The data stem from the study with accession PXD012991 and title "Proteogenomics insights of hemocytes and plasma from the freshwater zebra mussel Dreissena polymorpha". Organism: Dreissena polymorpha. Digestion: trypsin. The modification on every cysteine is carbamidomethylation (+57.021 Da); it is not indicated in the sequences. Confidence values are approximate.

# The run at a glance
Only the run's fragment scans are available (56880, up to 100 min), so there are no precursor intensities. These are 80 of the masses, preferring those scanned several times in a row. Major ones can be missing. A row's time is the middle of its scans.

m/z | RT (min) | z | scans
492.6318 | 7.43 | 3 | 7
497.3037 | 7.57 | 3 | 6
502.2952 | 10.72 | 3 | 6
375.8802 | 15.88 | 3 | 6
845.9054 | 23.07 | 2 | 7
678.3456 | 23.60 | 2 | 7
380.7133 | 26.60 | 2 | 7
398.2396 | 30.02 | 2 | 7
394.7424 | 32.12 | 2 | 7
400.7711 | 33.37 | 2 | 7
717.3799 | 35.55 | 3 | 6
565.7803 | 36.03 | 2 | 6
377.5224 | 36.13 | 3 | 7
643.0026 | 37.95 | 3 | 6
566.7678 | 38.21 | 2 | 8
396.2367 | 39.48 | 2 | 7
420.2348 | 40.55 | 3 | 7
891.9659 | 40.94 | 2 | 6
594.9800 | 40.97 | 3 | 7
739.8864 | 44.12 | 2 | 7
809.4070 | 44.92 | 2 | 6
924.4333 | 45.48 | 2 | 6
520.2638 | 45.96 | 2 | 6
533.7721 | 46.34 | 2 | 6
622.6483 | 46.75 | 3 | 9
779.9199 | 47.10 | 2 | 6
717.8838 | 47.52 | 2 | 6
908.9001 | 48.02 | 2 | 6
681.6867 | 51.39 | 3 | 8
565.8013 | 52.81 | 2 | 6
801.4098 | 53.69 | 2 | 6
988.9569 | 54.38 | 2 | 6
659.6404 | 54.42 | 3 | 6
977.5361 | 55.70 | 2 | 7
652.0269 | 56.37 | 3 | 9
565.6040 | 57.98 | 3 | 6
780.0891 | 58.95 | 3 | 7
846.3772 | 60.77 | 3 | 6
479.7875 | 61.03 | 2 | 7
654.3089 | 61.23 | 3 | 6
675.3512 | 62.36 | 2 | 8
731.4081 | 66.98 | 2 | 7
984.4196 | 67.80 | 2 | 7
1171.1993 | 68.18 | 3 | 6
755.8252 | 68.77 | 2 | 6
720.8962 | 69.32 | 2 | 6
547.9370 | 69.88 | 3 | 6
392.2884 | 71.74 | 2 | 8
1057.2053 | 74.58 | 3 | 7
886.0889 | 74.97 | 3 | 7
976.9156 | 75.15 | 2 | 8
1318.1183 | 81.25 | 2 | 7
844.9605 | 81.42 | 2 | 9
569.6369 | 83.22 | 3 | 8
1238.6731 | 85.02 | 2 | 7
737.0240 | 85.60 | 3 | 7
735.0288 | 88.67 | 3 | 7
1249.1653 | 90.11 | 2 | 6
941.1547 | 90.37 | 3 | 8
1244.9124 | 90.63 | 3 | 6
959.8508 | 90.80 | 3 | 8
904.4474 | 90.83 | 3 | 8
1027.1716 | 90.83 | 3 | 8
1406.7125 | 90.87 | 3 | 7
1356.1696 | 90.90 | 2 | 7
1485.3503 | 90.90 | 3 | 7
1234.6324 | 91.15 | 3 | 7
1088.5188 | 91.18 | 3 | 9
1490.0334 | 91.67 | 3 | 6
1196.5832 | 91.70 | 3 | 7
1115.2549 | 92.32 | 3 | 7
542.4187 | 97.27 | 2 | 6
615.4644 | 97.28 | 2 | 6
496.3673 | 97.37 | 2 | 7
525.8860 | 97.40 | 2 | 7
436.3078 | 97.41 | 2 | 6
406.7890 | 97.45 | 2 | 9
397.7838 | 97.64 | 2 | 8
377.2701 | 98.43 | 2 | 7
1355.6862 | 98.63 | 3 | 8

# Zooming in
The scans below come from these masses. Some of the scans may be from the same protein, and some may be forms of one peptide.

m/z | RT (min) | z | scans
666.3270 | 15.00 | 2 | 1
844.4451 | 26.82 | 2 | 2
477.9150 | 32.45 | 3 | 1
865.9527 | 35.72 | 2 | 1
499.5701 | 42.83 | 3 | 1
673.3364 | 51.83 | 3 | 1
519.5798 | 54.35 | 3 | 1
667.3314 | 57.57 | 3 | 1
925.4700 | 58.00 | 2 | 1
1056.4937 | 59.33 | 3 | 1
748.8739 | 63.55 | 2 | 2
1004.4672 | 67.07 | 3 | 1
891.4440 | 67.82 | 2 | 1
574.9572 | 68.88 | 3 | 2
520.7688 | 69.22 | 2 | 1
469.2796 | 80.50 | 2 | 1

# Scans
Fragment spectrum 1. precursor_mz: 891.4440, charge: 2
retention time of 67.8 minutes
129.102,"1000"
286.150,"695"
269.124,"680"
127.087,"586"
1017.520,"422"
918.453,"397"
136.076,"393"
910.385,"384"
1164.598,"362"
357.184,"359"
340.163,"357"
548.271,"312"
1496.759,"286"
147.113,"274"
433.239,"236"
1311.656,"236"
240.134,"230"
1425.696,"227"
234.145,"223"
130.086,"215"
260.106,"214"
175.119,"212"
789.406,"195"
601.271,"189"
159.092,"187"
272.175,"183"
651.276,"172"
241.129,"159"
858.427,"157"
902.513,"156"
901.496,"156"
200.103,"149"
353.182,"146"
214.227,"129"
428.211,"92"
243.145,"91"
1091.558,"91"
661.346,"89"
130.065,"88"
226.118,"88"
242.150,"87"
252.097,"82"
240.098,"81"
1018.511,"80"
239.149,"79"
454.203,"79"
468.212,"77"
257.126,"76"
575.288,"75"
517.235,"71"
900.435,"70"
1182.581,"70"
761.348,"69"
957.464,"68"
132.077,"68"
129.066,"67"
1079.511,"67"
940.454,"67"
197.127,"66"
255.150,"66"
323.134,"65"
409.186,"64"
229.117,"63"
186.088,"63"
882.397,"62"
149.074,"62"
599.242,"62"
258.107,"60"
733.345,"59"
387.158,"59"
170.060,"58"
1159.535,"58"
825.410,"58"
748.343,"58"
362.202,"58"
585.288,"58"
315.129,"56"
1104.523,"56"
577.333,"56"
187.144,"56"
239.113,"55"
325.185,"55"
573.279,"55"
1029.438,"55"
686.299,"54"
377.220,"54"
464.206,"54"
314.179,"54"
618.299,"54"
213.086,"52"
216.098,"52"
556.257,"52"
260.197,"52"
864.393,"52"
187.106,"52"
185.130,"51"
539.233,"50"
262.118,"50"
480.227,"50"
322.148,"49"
Peak labels:
mz,ion
234.145,y2 +KS
362.202,y3 +Q
433.239,y4 +A
548.271,y5 +D
661.346,y6 +I
789.406,y7 +Q
918.453,y8 +E
1017.520,y9 +V
1164.598,y10 +F
1311.656,y11 +F
1425.696,y12 +N
1496.759,y13 +A
286.150,b2 +NK[+43.0058]
357.184,b3 +A
618.299,b5 +NF
900.435,y8-H2O
825.410,y14-H2O(2+)
269.124,b2-NH3
340.163,b3-NH3
454.203,b4-NH3
601.271,b5-NH3
748.343,b6-NH3
1104.523,b9-NH3
315.129,int DAQ
409.186,int NFF
428.211,int QIDA
480.227,int ANFF
Proposed sequence: NK[+43.0058]ANFFVEQIDAQKS [90%]
Protein: EF-hand domain-containing protein (DPMN_123039, A0A9D4GTP7)

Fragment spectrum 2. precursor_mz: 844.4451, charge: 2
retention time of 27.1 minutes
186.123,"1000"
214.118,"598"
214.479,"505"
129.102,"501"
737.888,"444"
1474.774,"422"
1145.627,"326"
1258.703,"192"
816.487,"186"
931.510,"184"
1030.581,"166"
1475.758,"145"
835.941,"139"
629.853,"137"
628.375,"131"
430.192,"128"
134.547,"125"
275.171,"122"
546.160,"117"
Peak labels:
mz,ion
275.171,y3 +GAK
816.487,y8
931.510,y9 +D
1030.581,y10 +V
1145.627,y11 +D
1258.703,y12 +I
629.853,y12(2+)
1474.774,y14 +SE
737.888,y14(2+)
214.118,b2 +NV
430.192,b4 +SE
129.102,y1-H2O
186.123,a2
835.941,prec-NH3(2+)
Proposed sequence: NVSEIDVDKEGVKGAK [90%]
Protein: EF-hand domain-containing protein (DPMN_123039, A0A9D4GTP7)

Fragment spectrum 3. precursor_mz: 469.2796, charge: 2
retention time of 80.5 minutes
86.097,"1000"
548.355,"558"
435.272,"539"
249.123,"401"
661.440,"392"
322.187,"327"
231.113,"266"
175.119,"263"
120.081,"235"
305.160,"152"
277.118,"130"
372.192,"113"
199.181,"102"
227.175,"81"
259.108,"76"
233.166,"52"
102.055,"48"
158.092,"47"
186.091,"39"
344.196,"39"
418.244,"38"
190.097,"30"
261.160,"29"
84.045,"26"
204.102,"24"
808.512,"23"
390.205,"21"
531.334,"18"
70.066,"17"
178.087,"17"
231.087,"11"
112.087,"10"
Peak labels:
mz,ion
175.119,y1 +R
322.187,y2 +F
435.272,y3 +I
548.355,y4 +L
661.440,y5 +L
808.512,y6 +F
277.118,b2 +EF
390.205,b3 +L
158.092,y1-NH3
305.160,y2-NH3
418.244,y3-NH3
531.334,y4-NH3
259.108,b2-H2O
372.192,b3-H2O
102.055,a1
249.123,a2
199.181,int LL-CO
227.175,int LL
233.166,int FL-CO
261.160,int FL
84.045,imm E-H2O
86.097,imm L/I
112.087,imm R-NH3
120.081,imm F
Proposed sequence: EFLLIFR [99%]
Protein: EF-hand domain-containing protein (DPMN_123039, A0A9D4GTP7)

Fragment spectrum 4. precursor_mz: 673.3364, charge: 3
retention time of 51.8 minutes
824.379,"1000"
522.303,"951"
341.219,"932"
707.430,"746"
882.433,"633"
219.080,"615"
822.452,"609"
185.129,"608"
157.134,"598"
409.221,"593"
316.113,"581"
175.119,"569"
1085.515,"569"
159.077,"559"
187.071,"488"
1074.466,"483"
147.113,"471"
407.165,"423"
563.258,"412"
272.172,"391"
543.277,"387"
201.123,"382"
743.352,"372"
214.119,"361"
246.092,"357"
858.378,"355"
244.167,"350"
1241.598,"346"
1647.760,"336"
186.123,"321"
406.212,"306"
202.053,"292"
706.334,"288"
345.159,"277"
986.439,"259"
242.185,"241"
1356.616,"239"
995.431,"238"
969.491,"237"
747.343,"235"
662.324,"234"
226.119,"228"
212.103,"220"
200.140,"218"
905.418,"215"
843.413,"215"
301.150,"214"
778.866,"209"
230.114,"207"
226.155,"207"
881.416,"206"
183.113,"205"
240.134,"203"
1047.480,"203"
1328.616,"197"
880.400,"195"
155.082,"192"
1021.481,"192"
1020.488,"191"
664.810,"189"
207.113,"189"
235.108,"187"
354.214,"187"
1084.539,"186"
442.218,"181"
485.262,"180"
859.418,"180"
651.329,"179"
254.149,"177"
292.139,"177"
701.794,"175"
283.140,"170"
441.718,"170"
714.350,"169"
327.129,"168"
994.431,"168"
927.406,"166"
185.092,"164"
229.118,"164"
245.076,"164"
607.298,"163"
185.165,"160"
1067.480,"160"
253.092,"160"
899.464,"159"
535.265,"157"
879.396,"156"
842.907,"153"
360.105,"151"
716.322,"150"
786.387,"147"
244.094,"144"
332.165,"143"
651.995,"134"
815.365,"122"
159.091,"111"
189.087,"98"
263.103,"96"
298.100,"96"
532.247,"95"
Peak labels:
mz,ion
175.119,y1 +R
409.221,y3 +SF
522.303,y4 +I
707.430,y6 +GK
354.214,y6(2+)
822.452,y7 +D
485.262,y8(2+) +F
1084.539,y9 +D
607.298,y10(2+) +E
1328.616,y11 +D
664.810,y11(2+)
714.350,y12(2+) +V
778.866,y13(2+) +E
842.907,y14(2+) +K
899.464,y15(2+) +I
219.080,b2 +AM[+15.9949]
332.165,b3 +I
1047.480,b9
155.082,b2-CH4SO
651.329,prec-CH4SO(3+)
301.150,int DGK
360.105,int DED
843.413,y14(2+) iso1
Proposed sequence: AM[+15.9949]IKEVDEDFDGKISFR picked at isotope +2 [99%]
Protein: EF-hand domain-containing protein (DPMN_123039, A0A9D4GTP7)

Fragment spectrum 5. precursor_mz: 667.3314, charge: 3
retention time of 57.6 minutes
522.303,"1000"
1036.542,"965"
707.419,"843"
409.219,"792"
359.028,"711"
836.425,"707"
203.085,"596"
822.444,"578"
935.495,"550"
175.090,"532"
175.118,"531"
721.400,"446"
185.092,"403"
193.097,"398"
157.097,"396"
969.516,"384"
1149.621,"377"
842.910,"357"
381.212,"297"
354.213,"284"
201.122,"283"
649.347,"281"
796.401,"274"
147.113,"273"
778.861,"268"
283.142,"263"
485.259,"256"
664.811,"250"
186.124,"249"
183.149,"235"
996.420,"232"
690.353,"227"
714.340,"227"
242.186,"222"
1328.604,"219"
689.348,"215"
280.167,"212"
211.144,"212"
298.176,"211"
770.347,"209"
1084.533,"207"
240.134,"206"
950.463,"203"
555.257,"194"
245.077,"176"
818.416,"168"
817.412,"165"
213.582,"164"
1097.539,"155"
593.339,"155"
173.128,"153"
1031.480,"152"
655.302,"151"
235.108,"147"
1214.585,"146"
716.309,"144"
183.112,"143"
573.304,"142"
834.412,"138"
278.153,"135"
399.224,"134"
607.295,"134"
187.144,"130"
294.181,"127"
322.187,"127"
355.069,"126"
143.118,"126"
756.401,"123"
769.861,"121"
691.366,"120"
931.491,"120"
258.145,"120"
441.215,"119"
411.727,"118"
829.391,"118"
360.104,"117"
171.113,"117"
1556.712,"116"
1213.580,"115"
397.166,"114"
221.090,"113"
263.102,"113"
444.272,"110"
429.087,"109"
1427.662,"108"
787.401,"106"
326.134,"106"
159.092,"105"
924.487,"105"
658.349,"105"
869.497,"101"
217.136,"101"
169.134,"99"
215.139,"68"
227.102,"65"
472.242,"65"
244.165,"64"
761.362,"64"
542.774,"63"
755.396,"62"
Peak labels:
mz,ion
175.118,y1 +R
322.187,y2 +F
409.219,y3 +S
522.303,y4 +I
707.419,y6 +GK
354.213,y6(2+)
822.444,y7 +D
411.727,y7(2+)
969.516,y8 +F
485.259,y8(2+)
1084.533,y9 +D
542.774,y9(2+)
1213.580,y10 +E
607.295,y10(2+)
1328.604,y11 +D
664.811,y11(2+)
1427.662,y12 +V
714.340,y12(2+)
1556.712,y13 +E
778.861,y13(2+)
842.910,y14(2+) +K
203.085,b2 +AM
573.304,b5 +IKE
787.401,b7 +VD
1031.480,b9 +ED
769.861,y13-H2O(2+)
770.347,y13-NH3(2+)
278.153,b5-H2O(2+)
175.090,a2
173.128,int IS-CO
183.112,int IS-H2O
186.124,int GK
201.122,int IS
235.108,int SF
240.134,int KE-H2O
242.186,int IK
245.077,int DE
258.145,int KE
263.102,int DF
360.104,int DED
472.242,int KEVD
1214.585,y10 iso1
Proposed sequence: AMIKEVDEDFDGKISFR [99%]
Protein: EF-hand domain-containing protein (DPMN_123039, A0A9D4GTP7)

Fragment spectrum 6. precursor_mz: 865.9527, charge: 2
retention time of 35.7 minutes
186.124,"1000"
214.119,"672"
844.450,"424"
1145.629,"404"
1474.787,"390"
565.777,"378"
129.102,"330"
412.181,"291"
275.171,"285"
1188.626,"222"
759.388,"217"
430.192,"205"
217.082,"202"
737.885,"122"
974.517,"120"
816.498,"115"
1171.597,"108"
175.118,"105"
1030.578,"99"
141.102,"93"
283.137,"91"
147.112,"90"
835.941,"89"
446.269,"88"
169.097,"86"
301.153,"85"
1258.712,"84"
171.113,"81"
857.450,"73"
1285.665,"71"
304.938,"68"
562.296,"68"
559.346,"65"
Against scan 2, this peptide measures about 43.02 Da heavier. Recurring here: scan 2's b2, b4 and y3. Moved by the same mass, divided by the ion's charge: that scan's y9 to 974.517, y11 to 1188.626, y14(2+) to 759.388.
Peak labels:
mz,ion
147.112,y1 +K
275.171,y3 +GA
446.269,y4 +K[+43.0058]
974.517,y9
1188.626,y11 +DV
759.388,y14(2+) +SEI
214.119,b2 +NV
301.153,b3 +S
430.192,b4 +E
129.102,y1-H2O
1171.597,y11-NH3
283.137,b3-H2O
412.181,b4-H2O
186.124,a2
857.450,prec-NH3(2+)
217.082,int SE
Proposed sequence: NVSEIDVDKEGVK[+43.0058]GAK [60%]; alternatively NVSEIDVDK[+43.0058]EGVKGAK [15%]
Protein: EF-hand domain-containing protein (DPMN_123039, A0A9D4GTP7), if the peptide is right

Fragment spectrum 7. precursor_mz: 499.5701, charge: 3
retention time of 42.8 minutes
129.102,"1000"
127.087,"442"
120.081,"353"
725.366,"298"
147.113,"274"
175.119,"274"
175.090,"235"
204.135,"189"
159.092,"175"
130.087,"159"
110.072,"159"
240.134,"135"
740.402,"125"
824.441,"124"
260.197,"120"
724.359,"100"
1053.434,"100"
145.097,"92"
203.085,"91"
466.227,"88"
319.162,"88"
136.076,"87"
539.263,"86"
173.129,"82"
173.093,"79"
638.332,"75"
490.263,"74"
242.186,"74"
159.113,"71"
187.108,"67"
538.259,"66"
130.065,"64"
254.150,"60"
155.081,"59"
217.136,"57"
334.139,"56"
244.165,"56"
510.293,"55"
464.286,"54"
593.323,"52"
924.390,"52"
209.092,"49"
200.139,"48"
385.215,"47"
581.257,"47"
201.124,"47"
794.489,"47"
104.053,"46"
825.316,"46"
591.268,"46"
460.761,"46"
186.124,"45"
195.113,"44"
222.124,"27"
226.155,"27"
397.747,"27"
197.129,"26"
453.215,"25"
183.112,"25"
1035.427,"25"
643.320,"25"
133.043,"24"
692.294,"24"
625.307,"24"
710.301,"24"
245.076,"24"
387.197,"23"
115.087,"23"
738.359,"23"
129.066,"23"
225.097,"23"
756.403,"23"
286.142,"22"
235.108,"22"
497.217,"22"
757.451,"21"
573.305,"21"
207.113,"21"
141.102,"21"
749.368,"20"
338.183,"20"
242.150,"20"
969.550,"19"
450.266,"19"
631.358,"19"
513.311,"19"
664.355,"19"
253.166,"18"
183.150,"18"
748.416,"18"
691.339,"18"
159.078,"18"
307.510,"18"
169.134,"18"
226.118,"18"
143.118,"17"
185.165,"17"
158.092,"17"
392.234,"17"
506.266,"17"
Compared with scan 5, this peptide measures about 503.28 Da lighter. Shared peaks include that scan's b2 and b5. Moved by the same mass: scan 5's y6 to 204.135 (y2 here), y7 to 319.162 (y3 here), y8 to 466.227 (y4 here), y9 to 581.257 (y5 here), y10 to 710.301 (y6 here).
Peak labels:
mz,ion
147.113,y1 +K
204.135,y2 +G
319.162,y3 +D
466.227,y4 +F
581.257,y5 +D
710.301,y6 +E
825.316,y7 +D
924.390,y8 +V
1053.434,y9 +E
591.268,y10(2+) +K
203.085,b2 +AM
573.305,b5 +IKE
129.102,y1-H2O
130.087,y1-NH3
186.124,y2-H2O
187.108,y2-NH3
692.294,y6-H2O
1035.427,y9-H2O
175.090,a2
104.053,imm M
120.081,imm F
Proposed sequence: AMIKEVDEDFDGK [99%]
Protein: EF-hand domain-containing protein (DPMN_123039, A0A9D4GTP7)

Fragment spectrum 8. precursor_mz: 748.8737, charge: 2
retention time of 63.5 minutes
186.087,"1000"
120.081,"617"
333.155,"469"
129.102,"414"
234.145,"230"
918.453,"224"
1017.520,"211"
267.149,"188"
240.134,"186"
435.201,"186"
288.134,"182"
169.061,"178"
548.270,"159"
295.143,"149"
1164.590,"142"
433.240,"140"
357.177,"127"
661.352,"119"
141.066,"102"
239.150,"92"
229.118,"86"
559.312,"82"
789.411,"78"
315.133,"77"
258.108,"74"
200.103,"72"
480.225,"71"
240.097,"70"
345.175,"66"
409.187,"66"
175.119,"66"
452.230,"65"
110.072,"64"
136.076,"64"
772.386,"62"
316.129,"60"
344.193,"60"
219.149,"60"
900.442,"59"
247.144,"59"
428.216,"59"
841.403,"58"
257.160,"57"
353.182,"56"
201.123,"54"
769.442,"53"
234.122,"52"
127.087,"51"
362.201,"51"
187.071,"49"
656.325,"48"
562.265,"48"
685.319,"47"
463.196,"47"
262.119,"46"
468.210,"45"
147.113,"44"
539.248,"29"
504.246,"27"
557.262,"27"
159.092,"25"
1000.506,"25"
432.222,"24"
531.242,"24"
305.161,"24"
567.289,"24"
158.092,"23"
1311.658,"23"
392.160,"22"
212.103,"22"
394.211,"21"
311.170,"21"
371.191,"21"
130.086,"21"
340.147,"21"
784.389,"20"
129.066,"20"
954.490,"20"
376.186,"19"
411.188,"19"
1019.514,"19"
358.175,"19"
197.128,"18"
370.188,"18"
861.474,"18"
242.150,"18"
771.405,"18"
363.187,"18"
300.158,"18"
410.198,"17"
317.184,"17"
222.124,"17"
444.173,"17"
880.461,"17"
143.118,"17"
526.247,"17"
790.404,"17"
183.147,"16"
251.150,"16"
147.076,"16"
Compared with scan 1, this peptide measures about 285.14 Da lighter. Recurring here: that scan's y4, y5, y6, y7, y8, y9, y10 and y11. Shifted by that mass: that scan's b5 to 333.155 (b3 here).
Peak labels:
mz,ion
234.145,y2 +KS
362.201,y3 +Q
433.240,y4 +A
548.270,y5 +D
661.352,y6 +I
789.411,y7 +Q
918.453,y8 +E
1017.520,y9 +V
1164.590,y10 +F
1311.658,y11 +F
186.087,b2 +AN
333.155,b3 +F
480.225,b4 +F
344.193,y3-H2O
345.175,y3-NH3
531.242,y5-NH3
771.405,y7-H2O
772.386,y7-NH3
900.442,y8-H2O
169.061,b2-NH3
316.129,b3-NH3
463.196,b4-NH3
562.265,b5-NH3
158.092,a2
305.161,a3
452.230,a4
187.071,int DA
200.103,int AQ
201.123,int VE-CO
219.149,int FV-CO
229.118,int VE
234.122,int NF-CO
240.097,int EQ-H2O
242.150,int QI
247.144,int FV
257.160,int QK
258.108,int EQ
262.119,int NF
267.149,int FF-CO
295.143,int FF
353.182,int EQI-H2O
357.177,int VEQ
358.175,int FVE-H2O
371.191,int EQI
376.186,int FVE
394.211,int FFV
409.187,int NFF
428.216,int QIDA
504.246,int FVEQ
120.081,imm F
Proposed sequence: ANFFVEQIDAQKS [99%]
Protein: EF-hand domain-containing protein (DPMN_123039, A0A9D4GTP7)

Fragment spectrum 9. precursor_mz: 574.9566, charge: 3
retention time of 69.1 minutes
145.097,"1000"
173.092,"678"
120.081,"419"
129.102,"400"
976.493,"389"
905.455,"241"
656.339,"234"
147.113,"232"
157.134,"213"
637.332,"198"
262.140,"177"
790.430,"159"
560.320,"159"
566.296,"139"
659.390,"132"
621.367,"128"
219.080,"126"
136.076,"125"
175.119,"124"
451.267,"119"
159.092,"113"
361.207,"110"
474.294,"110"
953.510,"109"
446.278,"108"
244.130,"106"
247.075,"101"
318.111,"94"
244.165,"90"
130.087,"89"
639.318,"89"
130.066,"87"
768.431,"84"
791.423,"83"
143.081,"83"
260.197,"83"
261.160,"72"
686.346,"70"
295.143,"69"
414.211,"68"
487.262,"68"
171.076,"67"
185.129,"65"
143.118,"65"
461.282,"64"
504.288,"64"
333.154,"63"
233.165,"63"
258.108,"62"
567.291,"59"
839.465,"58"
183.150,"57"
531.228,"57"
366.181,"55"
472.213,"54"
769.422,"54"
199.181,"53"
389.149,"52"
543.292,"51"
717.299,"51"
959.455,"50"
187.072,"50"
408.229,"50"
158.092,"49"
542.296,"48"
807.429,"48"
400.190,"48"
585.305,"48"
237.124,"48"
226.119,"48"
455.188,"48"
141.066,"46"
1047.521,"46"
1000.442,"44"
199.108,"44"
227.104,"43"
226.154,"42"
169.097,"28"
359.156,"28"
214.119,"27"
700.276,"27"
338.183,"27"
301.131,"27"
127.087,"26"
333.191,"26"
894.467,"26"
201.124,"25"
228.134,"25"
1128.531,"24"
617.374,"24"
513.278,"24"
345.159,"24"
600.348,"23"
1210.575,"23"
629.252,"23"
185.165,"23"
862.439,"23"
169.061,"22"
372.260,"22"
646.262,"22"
Peak labels:
mz,ion
175.119,y1 +R
338.183,y2 +Y
451.267,y3 +L
566.296,y4 +D
637.332,y5 +A
807.429,y7 +GL
894.467,y8 +S
143.081,b2 +AA
214.119,b3 +A
158.092,y1-NH3
136.076,imm Y
Proposed sequence: AAAGELAEDSGLADLYR picked at isotope +1 [90%]
Protein: EF-hand domain-containing protein (DPMN_123039, A0A9D4GTP7)

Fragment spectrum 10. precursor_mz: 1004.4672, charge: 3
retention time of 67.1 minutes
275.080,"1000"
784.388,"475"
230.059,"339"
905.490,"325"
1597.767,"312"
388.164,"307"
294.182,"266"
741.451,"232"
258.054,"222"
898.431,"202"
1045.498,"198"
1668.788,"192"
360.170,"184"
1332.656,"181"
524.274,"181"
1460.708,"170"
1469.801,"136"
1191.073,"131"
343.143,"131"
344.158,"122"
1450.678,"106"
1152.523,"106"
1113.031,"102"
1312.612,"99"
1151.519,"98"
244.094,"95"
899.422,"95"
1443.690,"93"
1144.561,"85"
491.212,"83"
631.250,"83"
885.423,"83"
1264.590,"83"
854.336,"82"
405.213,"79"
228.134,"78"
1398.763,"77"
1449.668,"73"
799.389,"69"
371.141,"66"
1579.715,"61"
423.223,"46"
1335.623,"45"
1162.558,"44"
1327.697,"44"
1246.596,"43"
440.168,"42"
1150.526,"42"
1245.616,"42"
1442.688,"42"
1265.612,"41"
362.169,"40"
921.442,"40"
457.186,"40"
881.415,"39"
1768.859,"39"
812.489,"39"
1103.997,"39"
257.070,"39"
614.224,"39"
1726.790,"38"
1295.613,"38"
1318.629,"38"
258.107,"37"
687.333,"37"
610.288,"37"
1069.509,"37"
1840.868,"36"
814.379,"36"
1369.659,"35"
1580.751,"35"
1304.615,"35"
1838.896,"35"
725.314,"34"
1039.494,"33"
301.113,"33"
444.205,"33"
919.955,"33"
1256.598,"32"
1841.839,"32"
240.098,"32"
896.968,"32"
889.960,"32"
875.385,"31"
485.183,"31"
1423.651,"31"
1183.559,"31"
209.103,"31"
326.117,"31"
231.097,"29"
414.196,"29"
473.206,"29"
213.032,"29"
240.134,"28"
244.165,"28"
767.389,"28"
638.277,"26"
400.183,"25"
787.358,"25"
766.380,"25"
Peak labels:
mz,ion
294.182,y2 +FK
423.223,y3 +E
524.274,y4 +T
687.333,y5 +Y
784.388,y6 +P
898.431,y7 +N
1045.498,y8 +F
1144.561,y9 +V
1245.616,y10 +T
1332.656,y11 +S
1460.708,y12 +Q
1597.767,y13 +H
799.389,y13(2+)
1668.788,y14 +A
1838.896,y16 +AV
919.955,y16(2+)
1113.031,y19(2+) +EQE
1162.558,y20(2+) +V
1191.073,y21(2+) +G
1312.612,y23(2+) +NE
275.080,b2 +CN
388.164,b3 +I
631.250,b5 +NE
405.213,y3-H2O
766.380,y6-H2O
881.415,y7-NH3
1442.688,y12-H2O
1443.690,y12-NH3
1580.751,y13-NH3
1039.494,y18-H2O(2+)
1246.596,y22-H2O(2+)
257.070,b2-H2O
258.054,b2-NH3
371.141,b3-NH3
485.183,b4-NH3
614.224,b5-NH3
875.385,b16-NH3(2+)
360.170,a3
209.103,int AH
228.134,int NI
231.097,int TE
240.098,int EQ-H2O
244.094,int NE
258.107,int EQ
301.113,int NEG
344.158,int PYT-H2O
362.169,int PYT
400.183,int NEGV
414.196,int INEG
491.212,int PYTE
638.277,int PYTEF
Proposed sequence: CNINEGVEQEAVAHQSTVFNPYTEFK [99%]
Protein: EF-hand domain-containing protein (DPMN_123039, A0A9D4GTP7)

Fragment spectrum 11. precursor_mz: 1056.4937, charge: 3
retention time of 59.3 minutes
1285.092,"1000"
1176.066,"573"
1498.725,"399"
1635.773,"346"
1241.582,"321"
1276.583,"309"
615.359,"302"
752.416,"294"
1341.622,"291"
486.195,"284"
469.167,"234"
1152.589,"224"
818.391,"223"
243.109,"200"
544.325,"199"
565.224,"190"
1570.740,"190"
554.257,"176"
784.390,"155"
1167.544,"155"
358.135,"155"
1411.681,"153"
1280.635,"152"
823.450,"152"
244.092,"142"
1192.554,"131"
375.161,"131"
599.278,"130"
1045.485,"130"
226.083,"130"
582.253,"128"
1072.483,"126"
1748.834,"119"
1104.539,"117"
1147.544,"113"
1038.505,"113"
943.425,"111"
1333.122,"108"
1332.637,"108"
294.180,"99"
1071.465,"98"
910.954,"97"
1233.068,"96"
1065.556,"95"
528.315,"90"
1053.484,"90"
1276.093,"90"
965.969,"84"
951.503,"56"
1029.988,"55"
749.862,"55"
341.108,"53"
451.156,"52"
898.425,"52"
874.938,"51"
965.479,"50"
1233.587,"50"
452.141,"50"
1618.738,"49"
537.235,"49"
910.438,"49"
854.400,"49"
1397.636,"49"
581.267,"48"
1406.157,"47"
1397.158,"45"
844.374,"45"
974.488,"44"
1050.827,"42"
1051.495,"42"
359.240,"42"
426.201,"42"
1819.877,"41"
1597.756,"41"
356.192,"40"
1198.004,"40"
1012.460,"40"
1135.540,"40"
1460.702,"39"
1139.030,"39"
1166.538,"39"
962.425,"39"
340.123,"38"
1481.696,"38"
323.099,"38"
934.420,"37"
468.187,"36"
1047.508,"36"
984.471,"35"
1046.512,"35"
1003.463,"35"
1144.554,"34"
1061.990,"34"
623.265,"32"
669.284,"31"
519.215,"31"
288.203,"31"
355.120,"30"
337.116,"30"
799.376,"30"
Relative to scan 10, the neutral mass is about 156.08 Da heavier. Recurring here: that scan's y6, y7, y8, y9, y11, y12, y13 and y13(2+).
Peak labels:
mz,ion
294.180,y2 +FK
784.390,y6
898.425,y7 +N
1045.485,y8 +F
1144.554,y9 +V
1332.637,y11 +ST
1460.702,y12 +Q
1597.756,y13 +H
799.376,y13(2+)
984.471,y17(2+)
844.374,b7
943.425,b8 +V
1072.483,b9 +E
1570.740,b14
854.400,b15(2+) +H
1012.460,b18(2+) +QST
1061.990,b19(2+) +V
1135.540,b20(2+) +F
1192.554,b21(2+) +N
910.954,y16-H2O(2+)
1481.696,b13-H2O
1003.463,b18-H2O(2+)
1053.484,b19-NH3(2+)
1050.827,prec-NH3(3+)
Proposed sequence: RCNINEGVEQEAVAHQSTVFNPYTEFK [90%]
Protein: EF-hand domain-containing protein (DPMN_123039, A0A9D4GTP7)

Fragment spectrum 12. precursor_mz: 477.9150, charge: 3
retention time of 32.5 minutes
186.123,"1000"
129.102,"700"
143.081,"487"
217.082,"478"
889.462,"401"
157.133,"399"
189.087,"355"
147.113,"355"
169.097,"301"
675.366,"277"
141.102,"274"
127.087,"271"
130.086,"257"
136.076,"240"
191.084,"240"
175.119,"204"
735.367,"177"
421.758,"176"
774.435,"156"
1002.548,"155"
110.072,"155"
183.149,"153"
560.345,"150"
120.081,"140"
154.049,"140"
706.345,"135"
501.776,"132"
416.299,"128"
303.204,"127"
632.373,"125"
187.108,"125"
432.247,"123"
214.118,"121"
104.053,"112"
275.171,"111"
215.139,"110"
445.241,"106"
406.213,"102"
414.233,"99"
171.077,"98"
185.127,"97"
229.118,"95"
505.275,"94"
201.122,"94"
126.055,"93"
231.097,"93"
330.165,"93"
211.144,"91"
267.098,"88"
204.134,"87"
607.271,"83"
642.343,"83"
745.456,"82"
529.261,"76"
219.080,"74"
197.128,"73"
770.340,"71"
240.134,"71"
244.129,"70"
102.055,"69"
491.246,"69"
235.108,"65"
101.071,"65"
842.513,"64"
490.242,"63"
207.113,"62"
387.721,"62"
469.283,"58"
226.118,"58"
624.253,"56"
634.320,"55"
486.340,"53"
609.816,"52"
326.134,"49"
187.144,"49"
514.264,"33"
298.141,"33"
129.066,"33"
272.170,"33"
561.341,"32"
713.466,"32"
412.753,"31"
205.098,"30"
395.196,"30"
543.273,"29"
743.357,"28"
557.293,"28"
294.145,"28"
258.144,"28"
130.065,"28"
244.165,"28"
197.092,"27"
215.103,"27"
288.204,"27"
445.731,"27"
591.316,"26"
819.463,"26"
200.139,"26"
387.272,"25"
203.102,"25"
Relative to scan 2, this peptide measures about 256.15 Da lighter. The peaks in common include that scan's b2. Moved by the same mass: scan 2's y8 to 560.345 (y5 here), y9 to 675.366 (y6 here), y10 to 774.435 (y7 here), y11 to 889.462 (y8 here), y12 to 1002.548 (y9 here).
Peak labels:
mz,ion
147.113,y1 +K
303.204,y3 +GV
432.247,y4 +E
560.345,y5 +K
675.366,y6 +D
774.435,y7 +V
387.721,y7(2+)
889.462,y8 +D
445.241,y8(2+)
1002.548,y9 +I
501.776,y9(2+)
609.816,y11(2+) +SE
214.118,b2 +NV
543.273,b5 +SEI
129.102,y1-H2O
130.086,y1-NH3
414.233,y4-H2O
557.293,y10-H2O(2+)
197.092,b2-NH3
634.320,b12-H2O(2+)
186.123,a2
330.165,int SEI
102.055,imm E
Proposed sequence: NVSEIDVDKEGVK [99%]
Protein: EF-hand domain-containing protein (DPMN_123039, A0A9D4GTP7)

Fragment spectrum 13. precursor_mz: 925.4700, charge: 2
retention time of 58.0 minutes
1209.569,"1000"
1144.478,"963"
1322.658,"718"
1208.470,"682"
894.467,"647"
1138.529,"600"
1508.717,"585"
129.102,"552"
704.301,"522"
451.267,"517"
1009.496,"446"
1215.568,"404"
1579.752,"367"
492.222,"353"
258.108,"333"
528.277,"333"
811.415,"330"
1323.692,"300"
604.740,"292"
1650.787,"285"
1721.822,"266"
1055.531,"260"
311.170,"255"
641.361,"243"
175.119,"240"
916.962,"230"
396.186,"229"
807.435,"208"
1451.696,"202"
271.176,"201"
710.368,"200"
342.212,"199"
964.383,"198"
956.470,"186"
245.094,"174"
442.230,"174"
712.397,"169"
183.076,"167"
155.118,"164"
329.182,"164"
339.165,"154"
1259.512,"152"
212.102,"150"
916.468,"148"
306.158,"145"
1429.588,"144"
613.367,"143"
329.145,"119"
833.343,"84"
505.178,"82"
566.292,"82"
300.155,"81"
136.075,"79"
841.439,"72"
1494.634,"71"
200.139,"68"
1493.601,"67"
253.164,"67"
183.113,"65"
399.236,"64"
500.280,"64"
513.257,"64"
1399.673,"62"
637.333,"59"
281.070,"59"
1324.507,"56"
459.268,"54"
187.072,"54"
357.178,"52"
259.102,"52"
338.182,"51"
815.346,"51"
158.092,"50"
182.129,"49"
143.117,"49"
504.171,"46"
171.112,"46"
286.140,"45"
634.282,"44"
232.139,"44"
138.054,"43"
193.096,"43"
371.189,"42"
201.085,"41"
Peak labels:
mz,ion
175.119,y1 +R
338.182,y2 +Y
451.267,y3 +L
566.292,y4 +D
637.333,y5 +A
807.435,y7 +GL
894.467,y8 +S
1009.496,y9 +D
1138.529,y10 +E
1209.569,y11 +A
1322.658,y12 +L
1451.696,y13 +E
1508.717,y14 +G
1579.752,y15 +A
1650.787,y16 +A
1721.822,y17 +A
200.139,b2 +KA
271.176,b3 +A
342.212,b4 +A
399.236,b5 +G
528.277,b6 +E
641.361,b7 +L
712.397,b8 +A
841.439,b9 +E
956.470,b10 +D
1399.673,b15
158.092,y1-NH3
182.129,b2-H2O
183.113,b2-NH3
253.164,b3-H2O
500.280,a6
613.367,a7
916.468,prec-H2O(2+)
916.962,prec-NH3(2+)
143.117,int GL-CO
171.112,int GL
183.076,int AE-H2O
187.072,int GE
201.085,int AE
258.108,int AGE
300.155,int GEL
329.145,int AAGE
329.182,int SGLA
357.178,int GLAD
136.075,imm Y
Proposed sequence: KAAAGELAEDSGLADLYR [99%]
Protein: EF-hand domain-containing protein (DPMN_123039, A0A9D4GTP7)

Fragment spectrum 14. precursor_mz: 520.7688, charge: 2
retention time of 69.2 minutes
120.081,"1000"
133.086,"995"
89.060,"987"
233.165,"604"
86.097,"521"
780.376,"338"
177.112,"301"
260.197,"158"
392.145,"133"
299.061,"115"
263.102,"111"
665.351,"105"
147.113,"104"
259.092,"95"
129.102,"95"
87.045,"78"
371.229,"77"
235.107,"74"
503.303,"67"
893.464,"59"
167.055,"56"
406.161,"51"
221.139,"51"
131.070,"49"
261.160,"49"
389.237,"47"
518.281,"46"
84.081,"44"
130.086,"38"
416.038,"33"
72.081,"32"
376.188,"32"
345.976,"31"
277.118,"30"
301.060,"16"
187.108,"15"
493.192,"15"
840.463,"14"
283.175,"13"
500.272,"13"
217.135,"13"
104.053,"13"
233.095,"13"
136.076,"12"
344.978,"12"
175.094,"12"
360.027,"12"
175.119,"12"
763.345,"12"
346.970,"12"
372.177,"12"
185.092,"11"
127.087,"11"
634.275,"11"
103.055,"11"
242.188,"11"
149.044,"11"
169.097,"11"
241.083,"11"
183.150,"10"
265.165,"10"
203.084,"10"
Peak labels:
mz,ion
147.113,y1 +K
260.197,y2 +L
389.237,y3 +E
518.281,y4 +E
665.351,y5 +F
780.376,y6 +D
893.464,y7 +I
261.160,b2 +FI
376.188,b3 +D
129.102,y1-H2O
130.086,y1-NH3
242.188,y2-H2O
371.229,y3-H2O
500.272,y4-H2O
233.165,a2
235.107,int DF-CO
241.083,int EE-H2O
259.092,int EE
263.102,int DF
277.118,int FE
372.177,int EEL
392.145,int DFE
406.161,int FEE
84.081,imm K-NH3
86.097,imm L/I
120.081,imm F
Proposed sequence: FIDFEELK [99%]
Protein: EF-hand domain-containing protein (DPMN_123039, A0A9D4GTP7)

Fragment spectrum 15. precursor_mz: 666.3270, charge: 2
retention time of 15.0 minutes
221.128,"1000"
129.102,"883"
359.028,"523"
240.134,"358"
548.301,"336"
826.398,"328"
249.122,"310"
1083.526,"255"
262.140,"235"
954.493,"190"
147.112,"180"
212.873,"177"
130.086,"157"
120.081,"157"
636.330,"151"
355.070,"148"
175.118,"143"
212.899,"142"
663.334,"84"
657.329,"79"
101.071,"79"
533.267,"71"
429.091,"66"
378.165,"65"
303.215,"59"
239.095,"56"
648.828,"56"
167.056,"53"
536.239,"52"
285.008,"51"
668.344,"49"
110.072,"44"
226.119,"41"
Peak labels:
mz,ion
147.112,y1 +K
262.140,y2 +D
548.301,y5 +TGK
663.334,y6 +D
826.398,y7 +Y
954.493,y8 +K
1083.526,y9 +E
249.122,b2 +TF
378.165,b3 +E
129.102,y1-H2O
130.086,y1-NH3
533.267,y9-H2O(2+)
221.128,a2
657.329,prec-H2O(2+)
120.081,imm F
Proposed sequence: TFEKYDTGKDK [99%]
Protein: EF-hand domain-containing protein (DPMN_123039, A0A9D4GTP7)

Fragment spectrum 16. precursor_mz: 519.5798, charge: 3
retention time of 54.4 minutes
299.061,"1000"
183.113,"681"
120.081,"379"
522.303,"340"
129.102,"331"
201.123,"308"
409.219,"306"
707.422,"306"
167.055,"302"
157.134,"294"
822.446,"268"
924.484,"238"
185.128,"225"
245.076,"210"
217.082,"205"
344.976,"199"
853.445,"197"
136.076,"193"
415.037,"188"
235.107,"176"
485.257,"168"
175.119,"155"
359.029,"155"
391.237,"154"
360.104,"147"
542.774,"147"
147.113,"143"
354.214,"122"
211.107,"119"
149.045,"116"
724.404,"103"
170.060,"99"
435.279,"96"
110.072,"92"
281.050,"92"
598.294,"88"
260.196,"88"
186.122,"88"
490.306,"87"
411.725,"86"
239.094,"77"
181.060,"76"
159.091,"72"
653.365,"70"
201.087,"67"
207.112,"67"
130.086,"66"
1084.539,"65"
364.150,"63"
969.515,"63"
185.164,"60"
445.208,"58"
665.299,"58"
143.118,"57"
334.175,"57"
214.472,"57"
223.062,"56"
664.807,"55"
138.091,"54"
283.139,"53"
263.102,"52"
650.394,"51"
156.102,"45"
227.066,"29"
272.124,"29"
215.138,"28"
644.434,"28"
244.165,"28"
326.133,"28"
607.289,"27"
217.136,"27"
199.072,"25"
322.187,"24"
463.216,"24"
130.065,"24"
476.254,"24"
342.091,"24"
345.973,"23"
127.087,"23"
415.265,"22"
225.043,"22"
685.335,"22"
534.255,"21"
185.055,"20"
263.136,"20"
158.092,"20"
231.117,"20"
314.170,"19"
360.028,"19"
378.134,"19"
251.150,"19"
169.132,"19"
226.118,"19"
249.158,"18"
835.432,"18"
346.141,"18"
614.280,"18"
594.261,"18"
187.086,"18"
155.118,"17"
Relative to scan 5, this peptide measures about 443.25 Da lighter. Recurring here: that scan's y7, y7(2+), y8, y8(2+), y9, y9(2+), y10(2+) and y11(2+).
Peak labels:
mz,ion
175.119,y1 +R
322.187,y2 +F
409.219,y3 +S
522.303,y4 +I
650.394,y5 +K
707.422,y6 +G
354.214,y6(2+)
822.446,y7 +D
411.725,y7(2+)
969.515,y8 +F
485.257,y8(2+)
1084.539,y9 +D
542.774,y9(2+)
607.289,y10(2+) +E
664.807,y11(2+) +D
158.092,y1-NH3
476.254,y8-H2O(2+)
534.255,y9-NH3(2+)
598.294,y10-H2O(2+)
211.107,b2-H2O
326.133,b3-H2O
201.123,a2
342.091,int DED-H2O
360.104,int DED
120.081,imm F
Proposed sequence: EVDEDFDGKISFR [99%]
Protein: EF-hand domain-containing protein (DPMN_123039, A0A9D4GTP7)

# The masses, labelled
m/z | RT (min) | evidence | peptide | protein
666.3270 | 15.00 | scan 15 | TFEKYDTGKDK | EF-hand domain-containing protein (A0A9D4GTP7)
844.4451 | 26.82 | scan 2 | NVSEIDVDKEGVKGAK | EF-hand domain-containing protein (A0A9D4GTP7)
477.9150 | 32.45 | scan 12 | NVSEIDVDKEGVK | EF-hand domain-containing protein (A0A9D4GTP7)
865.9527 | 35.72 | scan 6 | NVSEIDVDKEGVK[+43.0058]GAK (uncertain) | EF-hand domain-containing protein (A0A9D4GTP7), if the peptide is right
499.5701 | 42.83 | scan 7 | AMIKEVDEDFDGK | EF-hand domain-containing protein (A0A9D4GTP7)
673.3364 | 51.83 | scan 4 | AM[+15.9949]IKEVDEDFDGKISFR picked at isotope +2 | EF-hand domain-containing protein (A0A9D4GTP7)
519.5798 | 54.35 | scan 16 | EVDEDFDGKISFR | EF-hand domain-containing protein (A0A9D4GTP7)
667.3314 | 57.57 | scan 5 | AMIKEVDEDFDGKISFR | EF-hand domain-containing protein (A0A9D4GTP7)
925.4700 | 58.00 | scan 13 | KAAAGELAEDSGLADLYR | EF-hand domain-containing protein (A0A9D4GTP7)
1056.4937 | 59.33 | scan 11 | RCNINEGVEQEAVAHQSTVFNPYTEFK | EF-hand domain-containing protein (A0A9D4GTP7)
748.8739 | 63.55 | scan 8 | ANFFVEQIDAQKS | EF-hand domain-containing protein (A0A9D4GTP7)
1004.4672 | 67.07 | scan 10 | CNINEGVEQEAVAHQSTVFNPYTEFK | EF-hand domain-containing protein (A0A9D4GTP7)
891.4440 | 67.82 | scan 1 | NK[+43.0058]ANFFVEQIDAQKS | EF-hand domain-containing protein (A0A9D4GTP7)
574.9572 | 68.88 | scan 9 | AAAGELAEDSGLADLYR picked at isotope +1 | EF-hand domain-containing protein (A0A9D4GTP7)
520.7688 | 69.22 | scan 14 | FIDFEELK | EF-hand domain-containing protein (A0A9D4GTP7)
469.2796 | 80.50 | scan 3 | EFLLIFR | EF-hand domain-containing protein (A0A9D4GTP7)

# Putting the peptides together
- Scans 1, 2, 3, 4, 5, 7, 8, 9, 10, 11, 12, 13, 14, 15 and 16: 14 peptides of EF-hand domain-containing protein (DPMN_123039, A0A9D4GTP7). These scans cover residues 13-39, 52-70, 87-144 and 187-201 of its 201 residues. Scan 6 may belong here too.